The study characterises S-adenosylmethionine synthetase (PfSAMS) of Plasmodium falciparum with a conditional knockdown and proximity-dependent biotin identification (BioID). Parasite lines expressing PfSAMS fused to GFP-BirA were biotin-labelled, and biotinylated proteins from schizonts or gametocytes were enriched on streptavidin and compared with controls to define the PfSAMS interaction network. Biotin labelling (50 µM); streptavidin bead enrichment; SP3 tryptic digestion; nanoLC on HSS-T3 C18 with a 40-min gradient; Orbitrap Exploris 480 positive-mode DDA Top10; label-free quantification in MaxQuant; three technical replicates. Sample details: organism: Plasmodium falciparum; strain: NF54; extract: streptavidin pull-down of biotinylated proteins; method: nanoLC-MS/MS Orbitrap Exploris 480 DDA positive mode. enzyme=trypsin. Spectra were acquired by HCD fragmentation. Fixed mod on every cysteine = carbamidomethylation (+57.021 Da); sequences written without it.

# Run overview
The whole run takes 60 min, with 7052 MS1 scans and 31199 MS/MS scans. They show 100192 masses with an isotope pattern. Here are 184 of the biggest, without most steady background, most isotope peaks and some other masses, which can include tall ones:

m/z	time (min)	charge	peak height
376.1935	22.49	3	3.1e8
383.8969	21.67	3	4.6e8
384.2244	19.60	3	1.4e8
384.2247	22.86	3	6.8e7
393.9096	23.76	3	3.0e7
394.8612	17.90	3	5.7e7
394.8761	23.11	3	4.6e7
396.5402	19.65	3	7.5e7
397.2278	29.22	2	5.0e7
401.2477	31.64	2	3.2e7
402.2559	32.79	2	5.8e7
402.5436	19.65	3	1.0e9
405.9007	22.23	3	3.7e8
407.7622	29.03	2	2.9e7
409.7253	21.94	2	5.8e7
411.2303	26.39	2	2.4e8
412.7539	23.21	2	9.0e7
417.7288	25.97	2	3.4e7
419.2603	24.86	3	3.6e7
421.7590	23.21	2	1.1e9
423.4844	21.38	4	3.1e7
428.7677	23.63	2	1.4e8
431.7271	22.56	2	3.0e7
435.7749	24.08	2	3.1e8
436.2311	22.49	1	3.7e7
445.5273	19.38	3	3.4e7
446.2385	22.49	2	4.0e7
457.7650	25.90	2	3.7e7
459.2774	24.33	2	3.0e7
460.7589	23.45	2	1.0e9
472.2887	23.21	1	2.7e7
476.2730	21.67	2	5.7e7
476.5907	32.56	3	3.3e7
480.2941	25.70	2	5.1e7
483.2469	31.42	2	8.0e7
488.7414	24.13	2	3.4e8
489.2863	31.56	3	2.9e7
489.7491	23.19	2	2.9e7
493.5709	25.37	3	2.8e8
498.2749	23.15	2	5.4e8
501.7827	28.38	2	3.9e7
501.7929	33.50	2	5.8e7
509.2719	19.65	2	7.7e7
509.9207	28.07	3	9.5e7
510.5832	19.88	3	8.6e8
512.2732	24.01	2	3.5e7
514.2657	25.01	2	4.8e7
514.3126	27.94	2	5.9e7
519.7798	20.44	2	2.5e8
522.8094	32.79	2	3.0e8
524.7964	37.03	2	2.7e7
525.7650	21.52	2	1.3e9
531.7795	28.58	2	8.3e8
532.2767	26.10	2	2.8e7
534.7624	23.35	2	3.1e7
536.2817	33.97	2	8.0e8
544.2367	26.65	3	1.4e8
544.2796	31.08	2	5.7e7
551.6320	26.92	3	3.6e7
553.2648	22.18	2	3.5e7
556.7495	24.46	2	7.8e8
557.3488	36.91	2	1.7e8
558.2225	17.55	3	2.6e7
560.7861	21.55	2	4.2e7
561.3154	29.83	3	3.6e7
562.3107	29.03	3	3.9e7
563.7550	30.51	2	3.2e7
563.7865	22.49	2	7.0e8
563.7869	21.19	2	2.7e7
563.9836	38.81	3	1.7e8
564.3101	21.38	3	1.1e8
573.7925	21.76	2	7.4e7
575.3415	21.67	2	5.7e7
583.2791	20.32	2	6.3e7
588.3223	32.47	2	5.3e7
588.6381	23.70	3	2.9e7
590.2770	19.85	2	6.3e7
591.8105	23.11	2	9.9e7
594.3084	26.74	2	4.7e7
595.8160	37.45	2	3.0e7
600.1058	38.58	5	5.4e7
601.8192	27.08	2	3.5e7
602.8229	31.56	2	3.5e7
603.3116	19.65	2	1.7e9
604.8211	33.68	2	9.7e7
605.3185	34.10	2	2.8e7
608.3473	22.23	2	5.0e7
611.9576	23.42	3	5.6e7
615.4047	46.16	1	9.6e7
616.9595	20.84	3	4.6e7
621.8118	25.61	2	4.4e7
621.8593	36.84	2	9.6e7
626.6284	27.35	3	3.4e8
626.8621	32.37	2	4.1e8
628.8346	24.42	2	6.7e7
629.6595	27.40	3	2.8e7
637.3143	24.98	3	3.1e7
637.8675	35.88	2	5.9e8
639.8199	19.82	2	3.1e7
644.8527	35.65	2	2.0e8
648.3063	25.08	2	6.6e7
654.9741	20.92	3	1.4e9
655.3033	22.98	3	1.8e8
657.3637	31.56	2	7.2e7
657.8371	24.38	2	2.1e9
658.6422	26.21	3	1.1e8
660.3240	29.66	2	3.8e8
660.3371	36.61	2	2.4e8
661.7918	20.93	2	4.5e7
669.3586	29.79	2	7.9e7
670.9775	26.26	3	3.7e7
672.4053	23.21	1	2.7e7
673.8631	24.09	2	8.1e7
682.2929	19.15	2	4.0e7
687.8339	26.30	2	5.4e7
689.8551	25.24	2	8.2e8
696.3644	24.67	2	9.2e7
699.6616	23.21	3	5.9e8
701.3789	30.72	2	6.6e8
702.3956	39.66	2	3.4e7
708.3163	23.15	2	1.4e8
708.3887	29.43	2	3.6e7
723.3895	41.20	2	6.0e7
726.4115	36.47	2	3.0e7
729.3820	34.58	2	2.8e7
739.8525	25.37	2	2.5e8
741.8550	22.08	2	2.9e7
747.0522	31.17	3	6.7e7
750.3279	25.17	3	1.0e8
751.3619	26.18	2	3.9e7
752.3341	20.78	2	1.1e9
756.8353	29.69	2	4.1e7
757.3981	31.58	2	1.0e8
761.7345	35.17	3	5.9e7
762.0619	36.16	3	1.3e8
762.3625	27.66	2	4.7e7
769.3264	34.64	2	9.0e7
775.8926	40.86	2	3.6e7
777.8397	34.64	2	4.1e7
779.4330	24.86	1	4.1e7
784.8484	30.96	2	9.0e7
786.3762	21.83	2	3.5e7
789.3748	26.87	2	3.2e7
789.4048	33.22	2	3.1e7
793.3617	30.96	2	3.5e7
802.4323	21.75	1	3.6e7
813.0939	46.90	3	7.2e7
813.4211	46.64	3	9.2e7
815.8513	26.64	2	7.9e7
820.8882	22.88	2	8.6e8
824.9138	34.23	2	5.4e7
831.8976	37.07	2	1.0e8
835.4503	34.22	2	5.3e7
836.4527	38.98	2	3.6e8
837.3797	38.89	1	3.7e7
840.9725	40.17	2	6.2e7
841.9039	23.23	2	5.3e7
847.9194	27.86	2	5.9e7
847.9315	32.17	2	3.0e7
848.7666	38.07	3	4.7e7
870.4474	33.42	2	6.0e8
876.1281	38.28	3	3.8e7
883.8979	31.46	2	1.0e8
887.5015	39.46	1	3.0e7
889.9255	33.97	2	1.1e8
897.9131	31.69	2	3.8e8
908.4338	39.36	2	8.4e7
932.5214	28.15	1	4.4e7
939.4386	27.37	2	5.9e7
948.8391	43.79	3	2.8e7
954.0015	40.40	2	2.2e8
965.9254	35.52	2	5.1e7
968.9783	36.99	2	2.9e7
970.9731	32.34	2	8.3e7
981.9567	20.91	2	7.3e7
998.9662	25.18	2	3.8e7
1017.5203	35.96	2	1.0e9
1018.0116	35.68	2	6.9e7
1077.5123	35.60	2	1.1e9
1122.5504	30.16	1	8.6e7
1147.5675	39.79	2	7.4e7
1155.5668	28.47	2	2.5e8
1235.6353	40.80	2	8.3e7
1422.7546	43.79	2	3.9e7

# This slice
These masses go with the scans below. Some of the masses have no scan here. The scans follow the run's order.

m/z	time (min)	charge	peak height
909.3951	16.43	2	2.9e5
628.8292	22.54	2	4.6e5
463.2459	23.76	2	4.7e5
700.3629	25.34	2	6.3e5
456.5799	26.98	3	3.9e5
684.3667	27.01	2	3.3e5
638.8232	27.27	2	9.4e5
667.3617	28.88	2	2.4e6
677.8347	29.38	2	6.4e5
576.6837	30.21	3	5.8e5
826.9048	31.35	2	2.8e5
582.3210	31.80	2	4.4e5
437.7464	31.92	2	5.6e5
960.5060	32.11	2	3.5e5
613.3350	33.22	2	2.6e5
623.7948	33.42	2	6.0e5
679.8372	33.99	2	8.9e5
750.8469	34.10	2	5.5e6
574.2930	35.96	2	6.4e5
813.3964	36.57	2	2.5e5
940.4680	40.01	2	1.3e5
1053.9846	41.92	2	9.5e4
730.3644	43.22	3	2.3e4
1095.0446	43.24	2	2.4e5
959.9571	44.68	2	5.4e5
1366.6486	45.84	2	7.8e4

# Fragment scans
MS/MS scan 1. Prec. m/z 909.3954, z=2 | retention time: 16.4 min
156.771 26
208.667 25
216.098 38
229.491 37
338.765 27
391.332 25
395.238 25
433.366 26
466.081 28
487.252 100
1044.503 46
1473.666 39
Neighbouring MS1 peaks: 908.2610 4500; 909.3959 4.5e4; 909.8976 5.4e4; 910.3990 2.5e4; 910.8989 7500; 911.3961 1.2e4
Fragment ions: y4 487.25, y9 1044.50, y13 1473.67, b2 216.10
Interpretation: TNEDENAESNLNPNEK [0.90]

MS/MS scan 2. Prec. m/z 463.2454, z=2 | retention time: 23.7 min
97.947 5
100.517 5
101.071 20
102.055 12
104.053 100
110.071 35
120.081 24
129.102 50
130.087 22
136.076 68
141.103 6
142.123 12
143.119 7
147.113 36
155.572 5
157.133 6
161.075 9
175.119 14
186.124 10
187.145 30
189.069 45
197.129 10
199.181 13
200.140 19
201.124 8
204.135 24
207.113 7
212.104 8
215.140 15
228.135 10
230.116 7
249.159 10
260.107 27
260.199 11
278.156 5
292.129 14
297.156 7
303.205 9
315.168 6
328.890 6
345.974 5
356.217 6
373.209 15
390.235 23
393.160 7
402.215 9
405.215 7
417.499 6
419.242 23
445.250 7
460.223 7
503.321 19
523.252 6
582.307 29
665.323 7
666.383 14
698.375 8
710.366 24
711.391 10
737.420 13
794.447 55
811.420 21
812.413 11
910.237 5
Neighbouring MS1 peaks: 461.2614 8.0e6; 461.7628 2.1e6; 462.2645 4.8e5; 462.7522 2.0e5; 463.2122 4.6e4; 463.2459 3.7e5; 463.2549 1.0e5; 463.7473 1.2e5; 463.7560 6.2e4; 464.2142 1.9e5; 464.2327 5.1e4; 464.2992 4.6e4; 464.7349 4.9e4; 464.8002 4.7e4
Fragment ions: Imm-M 104.05, Imm-Y 136.08, y8 794.45, y1-H2O 129.10, b2 189.07, y1 147.11, b3 260.11, y2 204.14, y4 390.24, y1-NH3 130.09, y5 503.32, y4-NH3 373.21, y6 666.38, internal GAY 292.13, y7 737.42, y2-H2O 186.12, a2 161.08, y3 303.21, internal LS 201.12, internal GAYL 405.22
Interpretation: MGAYLSVGK [0.99]

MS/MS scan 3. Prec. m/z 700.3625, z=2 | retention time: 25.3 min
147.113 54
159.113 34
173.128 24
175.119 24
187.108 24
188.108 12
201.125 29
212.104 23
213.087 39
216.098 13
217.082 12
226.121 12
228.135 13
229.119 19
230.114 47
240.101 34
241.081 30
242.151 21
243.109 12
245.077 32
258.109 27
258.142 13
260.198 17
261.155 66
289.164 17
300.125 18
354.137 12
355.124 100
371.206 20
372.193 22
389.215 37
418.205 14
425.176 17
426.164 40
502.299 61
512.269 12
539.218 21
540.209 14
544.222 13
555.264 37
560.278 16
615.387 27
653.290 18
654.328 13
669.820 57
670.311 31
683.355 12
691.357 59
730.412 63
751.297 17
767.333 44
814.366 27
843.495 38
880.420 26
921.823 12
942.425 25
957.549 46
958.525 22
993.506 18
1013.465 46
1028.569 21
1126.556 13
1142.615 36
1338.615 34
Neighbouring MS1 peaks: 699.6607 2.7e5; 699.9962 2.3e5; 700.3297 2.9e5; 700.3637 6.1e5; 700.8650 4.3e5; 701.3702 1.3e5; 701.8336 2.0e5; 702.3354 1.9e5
Fragment ions: b3-NH3 355.12, y2 261.16, y6 730.41, y4 502.30, precursor-H2O 2+ 691.36, y1 147.11, a2 230.11, y8 957.55, b7-H2O 767.33, b4-NH3 426.16, y7 843.50, y3 389.22, y10 1142.62, b2-H2O 240.10, b6 670.31, b2-NH3 241.08, internal ID-CO 201.13, b2 258.11, y5 615.39, b8-H2O 880.42, y3-NH3 372.19, internal LQ 242.15, b5-H2O 539.22, y9 1028.57, y3-H2O 371.21, internal ID 229.12, b9-H2O 993.51, b6-NH3 653.29, b4-H2O 425.18, b5-NH3 540.21, internal NI 228.14, internal QN 243.11, b3-H2O 354.14
Interpretation: QENANIDILQNK [0.99]
Likely co-fragmented peptide: VSIDEQSPDIAQCVHENR/3 at m/z 699.66, with y1 175.12, b2 187.11, y2 289.16, y3 418.21, y4 555.26, y5 654.33, y6 814.37, y7 942.43, y8 1013.47, y11 1338.62

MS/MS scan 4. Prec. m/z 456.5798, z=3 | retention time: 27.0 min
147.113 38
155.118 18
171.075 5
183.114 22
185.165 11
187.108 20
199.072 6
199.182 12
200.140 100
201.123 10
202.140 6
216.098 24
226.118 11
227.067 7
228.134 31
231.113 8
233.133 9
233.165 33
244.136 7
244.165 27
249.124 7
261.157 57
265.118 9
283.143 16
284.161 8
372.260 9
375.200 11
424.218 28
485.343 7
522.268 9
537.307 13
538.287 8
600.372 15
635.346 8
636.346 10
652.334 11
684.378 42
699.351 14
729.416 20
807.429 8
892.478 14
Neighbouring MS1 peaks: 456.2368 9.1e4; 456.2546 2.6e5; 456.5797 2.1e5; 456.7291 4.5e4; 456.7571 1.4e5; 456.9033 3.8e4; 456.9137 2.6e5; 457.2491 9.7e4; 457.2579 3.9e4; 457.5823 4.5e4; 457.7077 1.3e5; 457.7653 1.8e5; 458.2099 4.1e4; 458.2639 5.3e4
Fragment ions: y1 147.11, y2 244.17, b2 216.10, y6 729.42, y5 600.37, y7 892.48, internal NLF 375.20, y3 372.26, y4 485.34, b2-NH3 199.07
Interpretation: TNLFYEDIKPK [0.99]

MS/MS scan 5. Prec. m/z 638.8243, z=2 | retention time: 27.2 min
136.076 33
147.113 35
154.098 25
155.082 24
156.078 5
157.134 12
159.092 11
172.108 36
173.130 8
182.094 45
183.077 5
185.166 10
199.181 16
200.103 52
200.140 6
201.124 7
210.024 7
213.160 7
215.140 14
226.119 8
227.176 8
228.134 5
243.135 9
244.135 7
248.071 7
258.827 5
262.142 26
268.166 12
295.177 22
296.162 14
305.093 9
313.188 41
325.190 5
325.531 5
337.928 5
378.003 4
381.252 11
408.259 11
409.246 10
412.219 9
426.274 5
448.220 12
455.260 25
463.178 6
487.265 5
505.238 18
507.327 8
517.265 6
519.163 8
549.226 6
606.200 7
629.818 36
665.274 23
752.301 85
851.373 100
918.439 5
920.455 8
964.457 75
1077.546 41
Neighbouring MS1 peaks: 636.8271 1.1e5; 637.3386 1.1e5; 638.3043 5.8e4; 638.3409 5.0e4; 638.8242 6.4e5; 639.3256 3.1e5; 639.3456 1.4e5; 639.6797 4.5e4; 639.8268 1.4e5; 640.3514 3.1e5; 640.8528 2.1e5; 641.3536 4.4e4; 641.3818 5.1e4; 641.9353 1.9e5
Fragment ions: y7 851.37, y6 752.30, y8 964.46, b2 200.10, b2-H2O 182.09, b3 313.19, y9 1077.55, a2 172.11, precursor-H2O 2+ 629.82, y1 147.11, y2 262.14, y5 665.27, b3-H2O 295.18, y4 505.24, internal II-CO 199.18, b3-NH3 296.16, y3 448.22, Imm-W 159.09, b4-H2O 408.26, internal IV-CO 185.17, b4-NH3 409.25, internal SCG 305.09, internal CGWD 519.16, internal II 227.18, b5-H2O 507.33, internal IV 213.16, internal SC 248.07, b2-NH3 183.08, b4 426.27
Interpretation: QAIIVSCGWDK [0.99]

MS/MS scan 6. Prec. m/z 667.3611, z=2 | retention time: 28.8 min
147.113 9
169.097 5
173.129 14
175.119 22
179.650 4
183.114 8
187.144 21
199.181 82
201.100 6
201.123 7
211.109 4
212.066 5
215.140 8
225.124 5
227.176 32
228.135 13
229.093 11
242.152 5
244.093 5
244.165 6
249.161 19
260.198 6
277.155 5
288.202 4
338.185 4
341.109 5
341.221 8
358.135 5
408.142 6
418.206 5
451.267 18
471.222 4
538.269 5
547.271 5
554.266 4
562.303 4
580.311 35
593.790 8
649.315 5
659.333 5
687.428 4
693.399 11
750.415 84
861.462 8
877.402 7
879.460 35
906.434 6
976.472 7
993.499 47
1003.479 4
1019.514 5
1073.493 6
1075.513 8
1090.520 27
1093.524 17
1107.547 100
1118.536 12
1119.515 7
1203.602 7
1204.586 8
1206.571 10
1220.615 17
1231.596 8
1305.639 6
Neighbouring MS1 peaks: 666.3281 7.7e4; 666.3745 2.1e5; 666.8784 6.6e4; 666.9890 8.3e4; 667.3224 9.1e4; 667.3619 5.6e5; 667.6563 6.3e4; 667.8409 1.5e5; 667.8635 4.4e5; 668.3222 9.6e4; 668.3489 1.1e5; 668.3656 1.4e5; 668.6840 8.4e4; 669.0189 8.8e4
Fragment ions: y9 1107.55, y6 750.42, a2 199.18, y8 993.50, y4 580.31, y7 879.46, b2 227.18, y9-NH3 1090.52, y1 175.12, internal YL-CO 249.16, y3 451.27, internal LN 228.14, internal NN 229.09, y5 693.40, b3 341.22, y8-NH3 976.47, y10-NH3 1203.60, internal NN-CO 201.10, internal NNE 358.14, internal YL 277.16, internal NE 244.09, y4-H2O 562.30, y2 288.20, internal LNNE 471.22
Interpretation: ILNNEGIEYLR [0.99]

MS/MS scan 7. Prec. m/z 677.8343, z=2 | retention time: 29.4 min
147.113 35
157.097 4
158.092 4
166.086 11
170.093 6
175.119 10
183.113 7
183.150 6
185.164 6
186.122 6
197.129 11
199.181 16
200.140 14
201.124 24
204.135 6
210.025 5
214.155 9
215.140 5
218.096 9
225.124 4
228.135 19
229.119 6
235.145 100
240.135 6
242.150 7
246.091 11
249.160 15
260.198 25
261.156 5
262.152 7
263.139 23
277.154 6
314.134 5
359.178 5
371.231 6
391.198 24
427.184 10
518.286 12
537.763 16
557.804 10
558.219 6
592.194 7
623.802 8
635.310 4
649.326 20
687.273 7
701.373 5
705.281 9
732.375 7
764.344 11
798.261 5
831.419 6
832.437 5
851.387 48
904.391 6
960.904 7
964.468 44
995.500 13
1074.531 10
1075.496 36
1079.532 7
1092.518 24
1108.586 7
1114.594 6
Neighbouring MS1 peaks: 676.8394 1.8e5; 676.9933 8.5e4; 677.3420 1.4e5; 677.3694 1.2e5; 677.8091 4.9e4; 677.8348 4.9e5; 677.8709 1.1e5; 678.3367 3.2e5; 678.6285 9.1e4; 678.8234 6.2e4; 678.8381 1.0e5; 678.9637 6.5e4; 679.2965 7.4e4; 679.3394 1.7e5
Fragment ions: a2 235.15, y7 851.39, y8 964.47, y9-NH3 1075.50, y1 147.11, y2 260.20, y9 1092.52, internal LS 201.12, b3 391.20, b2 263.14, y5 649.33, internal VQ 228.14, y9-H2O 2+ 537.76, internal VQ-CO 200.14, y4 518.29, y6 764.34, y9-H2O 1074.53, internal QL-CO 214.16, internal QL 242.15, internal LS-H2O 183.11, y3-H2O 371.23
Interpretation: YVQLSDMEELK [0.99]

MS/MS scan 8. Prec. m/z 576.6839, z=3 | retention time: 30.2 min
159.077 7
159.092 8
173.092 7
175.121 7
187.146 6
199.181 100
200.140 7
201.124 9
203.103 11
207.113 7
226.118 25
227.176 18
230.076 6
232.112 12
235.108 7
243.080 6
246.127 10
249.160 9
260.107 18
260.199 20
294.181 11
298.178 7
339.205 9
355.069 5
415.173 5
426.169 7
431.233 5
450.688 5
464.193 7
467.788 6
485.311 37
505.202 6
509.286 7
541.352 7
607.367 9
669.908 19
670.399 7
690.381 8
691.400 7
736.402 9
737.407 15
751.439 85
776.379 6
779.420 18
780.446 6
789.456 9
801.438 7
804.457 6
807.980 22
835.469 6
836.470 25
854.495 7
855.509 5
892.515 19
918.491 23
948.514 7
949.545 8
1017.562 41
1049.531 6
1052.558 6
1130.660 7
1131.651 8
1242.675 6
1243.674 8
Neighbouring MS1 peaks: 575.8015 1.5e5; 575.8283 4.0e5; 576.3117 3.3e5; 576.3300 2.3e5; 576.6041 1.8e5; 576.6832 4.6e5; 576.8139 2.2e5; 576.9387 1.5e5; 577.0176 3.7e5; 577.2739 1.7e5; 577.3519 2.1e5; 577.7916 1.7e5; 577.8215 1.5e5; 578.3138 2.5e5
Fragment ions: -
Interpretation: unknown

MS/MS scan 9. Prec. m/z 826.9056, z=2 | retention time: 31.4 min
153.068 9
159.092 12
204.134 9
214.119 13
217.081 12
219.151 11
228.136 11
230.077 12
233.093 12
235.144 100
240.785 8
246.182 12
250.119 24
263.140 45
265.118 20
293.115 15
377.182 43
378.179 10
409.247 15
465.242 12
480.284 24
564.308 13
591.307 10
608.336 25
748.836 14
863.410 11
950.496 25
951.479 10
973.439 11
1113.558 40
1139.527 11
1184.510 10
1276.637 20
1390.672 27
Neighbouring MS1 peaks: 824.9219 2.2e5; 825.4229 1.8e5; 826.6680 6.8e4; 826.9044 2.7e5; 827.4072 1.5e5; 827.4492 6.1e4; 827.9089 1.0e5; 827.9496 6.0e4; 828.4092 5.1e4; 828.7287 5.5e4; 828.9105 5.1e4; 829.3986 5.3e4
Fragment ions: a2 235.14, b2 263.14, b3 377.18, y9 1113.56, y11 1390.67, y5 608.34, y8 950.50, y4 480.28, y10 1276.64, y3 409.25, internal VN 214.12, internal DN 230.08, y2 246.18, internal NI 228.14, y5-NH3 591.31
Interpretation: YVNYYDNIQAYVK [0.99]

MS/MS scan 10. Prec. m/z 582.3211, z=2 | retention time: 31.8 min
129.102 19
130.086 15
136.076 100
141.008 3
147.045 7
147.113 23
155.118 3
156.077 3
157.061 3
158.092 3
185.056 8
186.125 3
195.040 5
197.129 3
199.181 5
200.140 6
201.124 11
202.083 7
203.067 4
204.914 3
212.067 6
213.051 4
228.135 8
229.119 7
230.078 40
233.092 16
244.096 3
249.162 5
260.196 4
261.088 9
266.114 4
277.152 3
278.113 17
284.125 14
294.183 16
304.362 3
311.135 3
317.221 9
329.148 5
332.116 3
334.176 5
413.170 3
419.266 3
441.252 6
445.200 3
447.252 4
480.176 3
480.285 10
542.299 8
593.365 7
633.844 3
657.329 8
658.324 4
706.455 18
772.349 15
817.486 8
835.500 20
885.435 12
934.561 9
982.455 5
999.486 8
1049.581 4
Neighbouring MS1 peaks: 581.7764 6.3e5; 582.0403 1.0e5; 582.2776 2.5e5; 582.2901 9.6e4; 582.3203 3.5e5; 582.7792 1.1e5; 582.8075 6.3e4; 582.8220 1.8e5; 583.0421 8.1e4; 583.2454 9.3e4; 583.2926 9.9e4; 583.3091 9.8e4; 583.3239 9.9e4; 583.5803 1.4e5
Fragment ions: Imm-Y 136.08, b2 230.08, y1 147.11, y7 835.50, y1-H2O 129.10, y6 706.46, y1-NH3 130.09, internal VE-CO 201.12, y4 480.29, y8 934.56, y3 317.22, y7-H2O 817.49, y5 593.37, a2 202.08, internal VE 229.12, b2-H2O 212.07, b3 329.15, internal LYG 334.18, y2 260.20, b2-NH3 213.05, b3-H2O 311.14
Interpretation: DNVELLYGIK [0.99]
Likely co-fragmented peptide: YNIDDTFFK/2 at m/z 581.78, with b2 278.11, y2 294.18, y3 441.25, y4 542.30, y5 657.33, y7 885.44, y8 999.49

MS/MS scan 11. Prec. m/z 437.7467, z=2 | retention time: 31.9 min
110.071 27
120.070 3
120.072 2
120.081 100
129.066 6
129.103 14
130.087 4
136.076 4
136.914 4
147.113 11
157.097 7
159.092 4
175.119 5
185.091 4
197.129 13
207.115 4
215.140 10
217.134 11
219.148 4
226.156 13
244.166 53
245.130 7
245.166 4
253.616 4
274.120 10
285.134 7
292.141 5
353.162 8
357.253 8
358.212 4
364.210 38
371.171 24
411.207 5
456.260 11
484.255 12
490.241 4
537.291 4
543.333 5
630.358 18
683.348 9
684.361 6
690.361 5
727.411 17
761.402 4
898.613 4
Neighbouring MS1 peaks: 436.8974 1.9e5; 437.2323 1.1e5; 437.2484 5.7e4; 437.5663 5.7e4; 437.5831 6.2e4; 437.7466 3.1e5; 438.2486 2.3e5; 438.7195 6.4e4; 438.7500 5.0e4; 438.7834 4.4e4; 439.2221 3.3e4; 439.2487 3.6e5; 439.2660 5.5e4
Fragment ions: Imm-F 120.08, y2 244.17, y6 2+ 364.21, internal PSW 371.17, y5 630.36, y6 727.41, y1-H2O 129.10, y2-H2O 226.16, internal PSWI 484.26, y1 147.11, a2 217.13, internal SW 274.12, internal PSW-H2O 353.16, y3 357.25, b2 245.13, internal PS-CO 157.10, y4 543.33, Imm-W 159.09, internal PS 185.09, y1-NH3 130.09
Interpretation: FPSWIPK [0.99]

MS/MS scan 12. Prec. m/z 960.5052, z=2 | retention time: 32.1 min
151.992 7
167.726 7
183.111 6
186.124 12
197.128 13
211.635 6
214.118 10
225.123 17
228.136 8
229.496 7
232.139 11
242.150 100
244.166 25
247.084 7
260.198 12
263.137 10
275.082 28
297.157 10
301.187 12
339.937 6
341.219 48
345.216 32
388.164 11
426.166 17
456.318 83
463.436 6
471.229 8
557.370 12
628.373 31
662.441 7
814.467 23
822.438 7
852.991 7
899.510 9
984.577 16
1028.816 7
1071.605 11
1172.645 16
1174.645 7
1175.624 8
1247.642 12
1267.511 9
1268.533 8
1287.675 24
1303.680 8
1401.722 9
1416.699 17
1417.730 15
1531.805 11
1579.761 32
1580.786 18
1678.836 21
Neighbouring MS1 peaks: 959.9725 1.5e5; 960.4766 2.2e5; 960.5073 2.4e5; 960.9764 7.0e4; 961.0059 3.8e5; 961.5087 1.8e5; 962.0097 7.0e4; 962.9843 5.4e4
Fragment ions: b2 242.15, y4 456.32, b3 341.22, y15 1579.76, y6 628.37, y13 1287.68, y8 814.47, y16 1678.84, y14 1416.70, b2-NH3 225.12, y12 1172.65, y10 984.58, internal PV 197.13, y2 260.20, y11 1071.61, internal VY 263.14, internal QV 228.14
Interpretation: IQVYEDTSGLSVGDPVIK [0.99]

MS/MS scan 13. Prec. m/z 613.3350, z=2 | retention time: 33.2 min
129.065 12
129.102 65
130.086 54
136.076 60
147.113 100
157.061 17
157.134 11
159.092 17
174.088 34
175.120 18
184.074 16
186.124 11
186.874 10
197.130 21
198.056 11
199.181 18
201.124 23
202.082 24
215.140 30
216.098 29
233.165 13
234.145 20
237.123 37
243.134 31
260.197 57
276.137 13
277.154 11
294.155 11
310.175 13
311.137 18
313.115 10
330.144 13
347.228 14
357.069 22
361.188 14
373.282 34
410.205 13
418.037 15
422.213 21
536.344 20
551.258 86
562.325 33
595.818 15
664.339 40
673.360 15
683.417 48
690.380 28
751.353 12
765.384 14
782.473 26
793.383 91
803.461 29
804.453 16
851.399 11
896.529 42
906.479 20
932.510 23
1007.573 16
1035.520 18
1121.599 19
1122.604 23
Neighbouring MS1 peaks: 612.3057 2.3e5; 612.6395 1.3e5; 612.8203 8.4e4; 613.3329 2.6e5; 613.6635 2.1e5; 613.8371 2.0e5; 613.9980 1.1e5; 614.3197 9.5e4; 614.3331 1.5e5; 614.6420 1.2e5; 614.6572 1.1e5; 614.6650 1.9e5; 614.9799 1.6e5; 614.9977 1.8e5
Fragment ions: y1 147.11, y1-H2O 129.10, Imm-Y 136.08, y2 260.20, y1-NH3 130.09, y5 683.42, y7 896.53, a2 174.09, y3 373.28, y6 782.47, b2 202.08, y4 536.34, y8-NH3 1007.57, b2-H2O 184.07, internal NVF 361.19, b3 330.14, b3-NH3 313.12
Interpretation: NSQNVFYILK [0.99]

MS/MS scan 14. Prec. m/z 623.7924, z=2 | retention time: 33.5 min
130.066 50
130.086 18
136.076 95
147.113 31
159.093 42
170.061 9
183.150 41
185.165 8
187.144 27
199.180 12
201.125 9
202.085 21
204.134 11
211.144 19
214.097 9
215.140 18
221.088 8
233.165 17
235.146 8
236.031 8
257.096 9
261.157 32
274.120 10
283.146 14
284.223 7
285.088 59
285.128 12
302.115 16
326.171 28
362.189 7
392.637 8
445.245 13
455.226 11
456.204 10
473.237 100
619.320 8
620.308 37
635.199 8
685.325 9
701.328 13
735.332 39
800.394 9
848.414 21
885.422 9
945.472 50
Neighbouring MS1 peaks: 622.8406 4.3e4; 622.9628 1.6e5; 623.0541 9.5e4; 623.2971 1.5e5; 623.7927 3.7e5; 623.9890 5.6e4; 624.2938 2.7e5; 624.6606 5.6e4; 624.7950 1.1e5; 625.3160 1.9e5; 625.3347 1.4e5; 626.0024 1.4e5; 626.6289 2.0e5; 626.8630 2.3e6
Fragment ions: y4 473.24, y8 945.47, Imm-W 159.09, internal PL-CO 183.15, y6 735.33, y5 620.31, y2 261.16, y1 147.11, internal DPL 326.17, y7 848.41, internal PL 211.14, y1-NH3 130.09, b2 302.12, y4-H2O 455.23, a2 274.12, internal PLDFPD 685.33
Interpretation: WDPLDFPDNK [0.99]

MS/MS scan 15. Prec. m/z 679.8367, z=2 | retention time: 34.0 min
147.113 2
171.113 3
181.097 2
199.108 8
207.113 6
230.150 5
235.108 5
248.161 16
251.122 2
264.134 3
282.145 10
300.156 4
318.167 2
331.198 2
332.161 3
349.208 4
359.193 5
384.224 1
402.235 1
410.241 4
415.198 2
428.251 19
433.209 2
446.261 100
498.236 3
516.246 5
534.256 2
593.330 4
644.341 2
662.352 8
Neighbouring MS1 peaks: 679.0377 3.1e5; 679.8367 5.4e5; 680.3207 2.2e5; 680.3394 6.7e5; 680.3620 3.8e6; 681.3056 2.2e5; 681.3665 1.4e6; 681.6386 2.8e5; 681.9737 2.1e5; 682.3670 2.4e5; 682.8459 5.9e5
Fragment ions: a2 251.12, y1 147.11
Interpretation: MFESIDIQTFK [0.60]

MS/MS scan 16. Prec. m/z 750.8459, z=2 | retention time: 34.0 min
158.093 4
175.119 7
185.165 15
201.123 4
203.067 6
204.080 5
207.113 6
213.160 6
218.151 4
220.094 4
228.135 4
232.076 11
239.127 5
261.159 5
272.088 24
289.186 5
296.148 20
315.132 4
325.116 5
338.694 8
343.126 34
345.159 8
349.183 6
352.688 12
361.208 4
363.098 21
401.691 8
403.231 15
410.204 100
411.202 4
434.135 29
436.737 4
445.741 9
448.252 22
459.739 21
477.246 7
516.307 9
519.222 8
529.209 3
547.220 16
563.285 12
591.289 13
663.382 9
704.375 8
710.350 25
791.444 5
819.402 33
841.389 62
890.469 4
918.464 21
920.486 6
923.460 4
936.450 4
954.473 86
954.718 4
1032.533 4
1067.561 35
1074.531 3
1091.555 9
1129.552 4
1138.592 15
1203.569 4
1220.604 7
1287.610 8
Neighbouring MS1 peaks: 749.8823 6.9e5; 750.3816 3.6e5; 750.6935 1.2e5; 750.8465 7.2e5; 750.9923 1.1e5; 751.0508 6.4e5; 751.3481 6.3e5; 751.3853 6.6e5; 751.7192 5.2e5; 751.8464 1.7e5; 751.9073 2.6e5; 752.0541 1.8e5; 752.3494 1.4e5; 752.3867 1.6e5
Fragment ions: y8 954.47, y7 841.39, y9 1067.56, b4 434.14, y6 710.35, y4 448.25, b3 363.10, b5 547.22, y10 1138.59, y5 563.29, internal CA 232.08, a5 519.22, internal CAI 345.16, y1 175.12, b2 203.07, y3 349.18, internal CA-CO 204.08, y1-NH3 158.09, b5-H2O 529.21
Interpretation: SDCAIIMFDVSSR [0.99]

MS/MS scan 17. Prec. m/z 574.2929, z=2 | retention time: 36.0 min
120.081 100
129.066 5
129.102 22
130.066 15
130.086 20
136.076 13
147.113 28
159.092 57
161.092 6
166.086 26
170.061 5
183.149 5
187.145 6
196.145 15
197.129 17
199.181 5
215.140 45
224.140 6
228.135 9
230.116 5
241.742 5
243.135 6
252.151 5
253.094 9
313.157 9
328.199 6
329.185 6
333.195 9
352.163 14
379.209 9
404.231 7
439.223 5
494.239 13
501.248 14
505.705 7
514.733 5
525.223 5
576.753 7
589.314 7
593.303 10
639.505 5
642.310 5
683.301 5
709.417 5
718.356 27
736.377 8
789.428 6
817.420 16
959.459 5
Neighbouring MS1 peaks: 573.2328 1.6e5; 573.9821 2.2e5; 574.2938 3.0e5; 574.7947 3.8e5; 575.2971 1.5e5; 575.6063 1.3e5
Fragment ions: -
Interpretation: no reliable match

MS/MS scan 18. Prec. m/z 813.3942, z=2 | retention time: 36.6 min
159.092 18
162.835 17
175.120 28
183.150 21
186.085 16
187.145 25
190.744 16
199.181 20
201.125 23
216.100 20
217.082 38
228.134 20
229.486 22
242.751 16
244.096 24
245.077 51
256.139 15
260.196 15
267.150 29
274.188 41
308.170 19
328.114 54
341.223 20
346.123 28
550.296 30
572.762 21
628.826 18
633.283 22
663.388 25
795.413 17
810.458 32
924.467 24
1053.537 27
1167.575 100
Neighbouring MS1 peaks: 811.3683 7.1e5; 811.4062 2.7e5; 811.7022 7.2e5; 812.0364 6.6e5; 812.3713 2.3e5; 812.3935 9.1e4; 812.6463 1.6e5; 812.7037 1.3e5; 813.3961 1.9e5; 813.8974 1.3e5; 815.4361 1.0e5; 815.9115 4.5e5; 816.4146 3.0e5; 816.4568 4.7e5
Fragment ions: y9 1167.58, b3-H2O 328.11, b2 245.08, y2 274.19, a2 217.08, y6 810.46, y4 550.30, b3 346.12, y1 175.12, y8 1053.54, y5 663.39, internal NE 244.10, internal IN 228.13, internal NE-CO 216.10
Interpretation: DETINENFIFEVR [0.99]

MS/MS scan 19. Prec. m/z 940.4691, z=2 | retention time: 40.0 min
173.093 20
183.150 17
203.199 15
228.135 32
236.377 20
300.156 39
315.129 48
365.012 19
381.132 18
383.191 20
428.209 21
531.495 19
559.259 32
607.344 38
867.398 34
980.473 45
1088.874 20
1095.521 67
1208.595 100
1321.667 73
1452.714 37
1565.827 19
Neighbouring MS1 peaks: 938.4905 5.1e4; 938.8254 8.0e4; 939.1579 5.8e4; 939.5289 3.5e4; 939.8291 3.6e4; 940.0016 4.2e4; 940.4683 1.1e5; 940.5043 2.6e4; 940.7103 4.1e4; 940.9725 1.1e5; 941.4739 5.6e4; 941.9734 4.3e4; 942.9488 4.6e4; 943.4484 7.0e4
Fragment ions: y10 1208.60, y11 1321.67, y9 1095.52, b3 315.13, y8 980.47, y12 1452.71, y7 867.40, internal NL 228.14, b5 559.26, b4 428.21, a2 173.09, y13 1565.83
Interpretation: AENLMILDLTTNDFNR [0.90]

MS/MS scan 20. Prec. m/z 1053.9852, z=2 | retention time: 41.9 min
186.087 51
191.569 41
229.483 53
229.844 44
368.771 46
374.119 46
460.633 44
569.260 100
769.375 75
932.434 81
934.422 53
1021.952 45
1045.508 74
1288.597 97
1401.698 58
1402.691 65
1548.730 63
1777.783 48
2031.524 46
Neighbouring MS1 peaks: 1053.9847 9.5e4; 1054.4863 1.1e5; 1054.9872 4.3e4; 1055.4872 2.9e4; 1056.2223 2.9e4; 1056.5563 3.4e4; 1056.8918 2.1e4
Fragment ions: y5 569.26, y11 1288.60, y8 932.43, y7 769.38, y9 1045.51, y12 isotope 1402.69, y13 1548.73, y12 1401.70, b2 186.09, internal DEE 374.12
Interpretation: NADEEFLNELYSLSGYDK [0.90]

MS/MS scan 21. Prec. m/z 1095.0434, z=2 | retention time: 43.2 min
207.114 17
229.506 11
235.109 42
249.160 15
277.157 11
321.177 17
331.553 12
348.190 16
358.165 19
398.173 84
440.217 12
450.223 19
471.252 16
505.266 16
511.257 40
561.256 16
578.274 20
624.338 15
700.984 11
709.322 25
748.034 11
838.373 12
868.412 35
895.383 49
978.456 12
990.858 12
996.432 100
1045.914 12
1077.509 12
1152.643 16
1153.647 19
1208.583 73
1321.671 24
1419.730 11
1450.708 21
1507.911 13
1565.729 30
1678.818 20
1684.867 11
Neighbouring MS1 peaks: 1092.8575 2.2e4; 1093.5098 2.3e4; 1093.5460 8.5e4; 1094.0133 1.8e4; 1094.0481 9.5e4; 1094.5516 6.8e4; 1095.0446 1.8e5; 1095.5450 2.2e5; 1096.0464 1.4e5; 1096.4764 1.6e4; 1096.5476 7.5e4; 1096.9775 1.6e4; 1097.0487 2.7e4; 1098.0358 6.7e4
Fragment ions: y9 996.43, b3 398.17, y11 1208.58, y8 895.38, b2 235.11, b4 511.26, b7 868.41, y14 1565.73, y6 709.32, y12 1321.67, y13 1450.71, y5 578.27, y15 1678.82, internal LDE 358.17, y4 450.22, y3 321.18, a2 207.11, y5-NH3 561.26, internal YLLD 505.27, internal YL-CO 249.16, b5 624.34, y7 838.37, internal YYL 440.22, internal YL 277.16
Interpretation: AYYLLDEILVTGEMQESSK [0.99]

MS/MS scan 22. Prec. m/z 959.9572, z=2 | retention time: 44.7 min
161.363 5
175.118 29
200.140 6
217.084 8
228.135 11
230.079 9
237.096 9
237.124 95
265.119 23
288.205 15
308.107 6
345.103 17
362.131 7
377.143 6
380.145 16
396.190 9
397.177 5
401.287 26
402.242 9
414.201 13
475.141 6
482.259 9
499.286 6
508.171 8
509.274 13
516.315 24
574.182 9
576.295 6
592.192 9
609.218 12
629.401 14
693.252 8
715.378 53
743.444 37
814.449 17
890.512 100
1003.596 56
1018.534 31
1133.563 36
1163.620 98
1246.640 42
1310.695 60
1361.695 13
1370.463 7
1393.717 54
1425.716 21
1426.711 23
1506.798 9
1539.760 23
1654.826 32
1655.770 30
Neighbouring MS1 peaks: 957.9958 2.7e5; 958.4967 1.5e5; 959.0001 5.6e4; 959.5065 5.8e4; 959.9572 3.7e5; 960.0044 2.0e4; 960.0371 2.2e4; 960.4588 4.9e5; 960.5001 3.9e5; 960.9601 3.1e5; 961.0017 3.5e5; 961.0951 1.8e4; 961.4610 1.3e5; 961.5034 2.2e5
Fragment ions: y7 890.51, y9 1163.62, a2 237.12, y10 1310.70, y8 1003.60, y6 743.44, y1 175.12, y3 401.29, y4 516.32, b2 265.12, y11 isotope 1426.71, y12 1539.76, y11 1425.72, internal DND 345.10, b3 380.15, y2 288.21, y5 629.40, b5 609.22, internal NL 228.14, b5-NH3 592.19, internal DN 230.08, internal YDND 508.17, b3-H2O 362.13, y4-NH3 499.29, internal FC 308.11, internal NL-CO 200.14
Interpretation: TYDNDFCIFNLDIIR [0.99]
Likely co-fragmented peptide: EGINIFLDGFVPTDNLR/2 at m/z 960.50, with b4 414.20, y6 715.38, y7 814.45, y9 1018.53, y10 1133.56, y11 1246.64, y12 1393.72, y13 1506.80

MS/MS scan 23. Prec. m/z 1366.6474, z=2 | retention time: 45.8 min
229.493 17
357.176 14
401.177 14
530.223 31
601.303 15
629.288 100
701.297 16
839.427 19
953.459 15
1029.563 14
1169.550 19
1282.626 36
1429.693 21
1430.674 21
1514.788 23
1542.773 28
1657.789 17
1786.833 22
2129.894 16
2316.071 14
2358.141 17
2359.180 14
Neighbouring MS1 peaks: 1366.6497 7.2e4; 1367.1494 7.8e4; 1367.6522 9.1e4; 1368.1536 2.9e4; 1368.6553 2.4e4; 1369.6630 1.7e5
Fragment ions: b5 629.29, b11 1282.63, b4 530.22, b13 1542.77, a13 1514.79, b15 1786.83, b12 1429.69, b7 839.43, b10 1169.55, b20 2358.14, b14 1657.79, y6-NH3 701.30, b8 953.46, b3 401.18, y3-H2O 357.18
Interpretation: REDEVPINSELFIDELDDLDQLD [0.99]

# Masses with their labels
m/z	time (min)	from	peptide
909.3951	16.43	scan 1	TNEDENAESNLNPNEK
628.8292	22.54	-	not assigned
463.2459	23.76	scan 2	MGAYLSVGK
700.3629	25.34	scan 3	QENANIDILQNK
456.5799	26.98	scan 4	TNLFYEDIKPK
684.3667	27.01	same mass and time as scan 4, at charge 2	TNLFYEDIKPK
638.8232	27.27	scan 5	QAIIVSCGWDK
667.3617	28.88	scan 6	ILNNEGIEYLR
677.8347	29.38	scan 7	YVQLSDMEELK
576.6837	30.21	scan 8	not assigned
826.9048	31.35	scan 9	YVNYYDNIQAYVK
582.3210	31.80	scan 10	DNVELLYGIK
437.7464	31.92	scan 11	FPSWIPK
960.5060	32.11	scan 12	IQVYEDTSGLSVGDPVIK
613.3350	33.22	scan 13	NSQNVFYILK
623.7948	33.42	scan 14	WDPLDFPDNK
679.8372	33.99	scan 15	MFESIDIQTFK (uncertain)
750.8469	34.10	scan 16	SDCAIIMFDVSSR
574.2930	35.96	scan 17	not assigned
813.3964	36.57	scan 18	DETINENFIFEVR
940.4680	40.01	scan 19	AENLMILDLTTNDFNR
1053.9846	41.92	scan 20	NADEEFLNELYSLSGYDK
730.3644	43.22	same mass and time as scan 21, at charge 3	AYYLLDEILVTGEMQESSK
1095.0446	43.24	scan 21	AYYLLDEILVTGEMQESSK
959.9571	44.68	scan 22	TYDNDFCIFNLDIIR
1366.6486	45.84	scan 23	REDEVPINSELFIDELDDLDQLD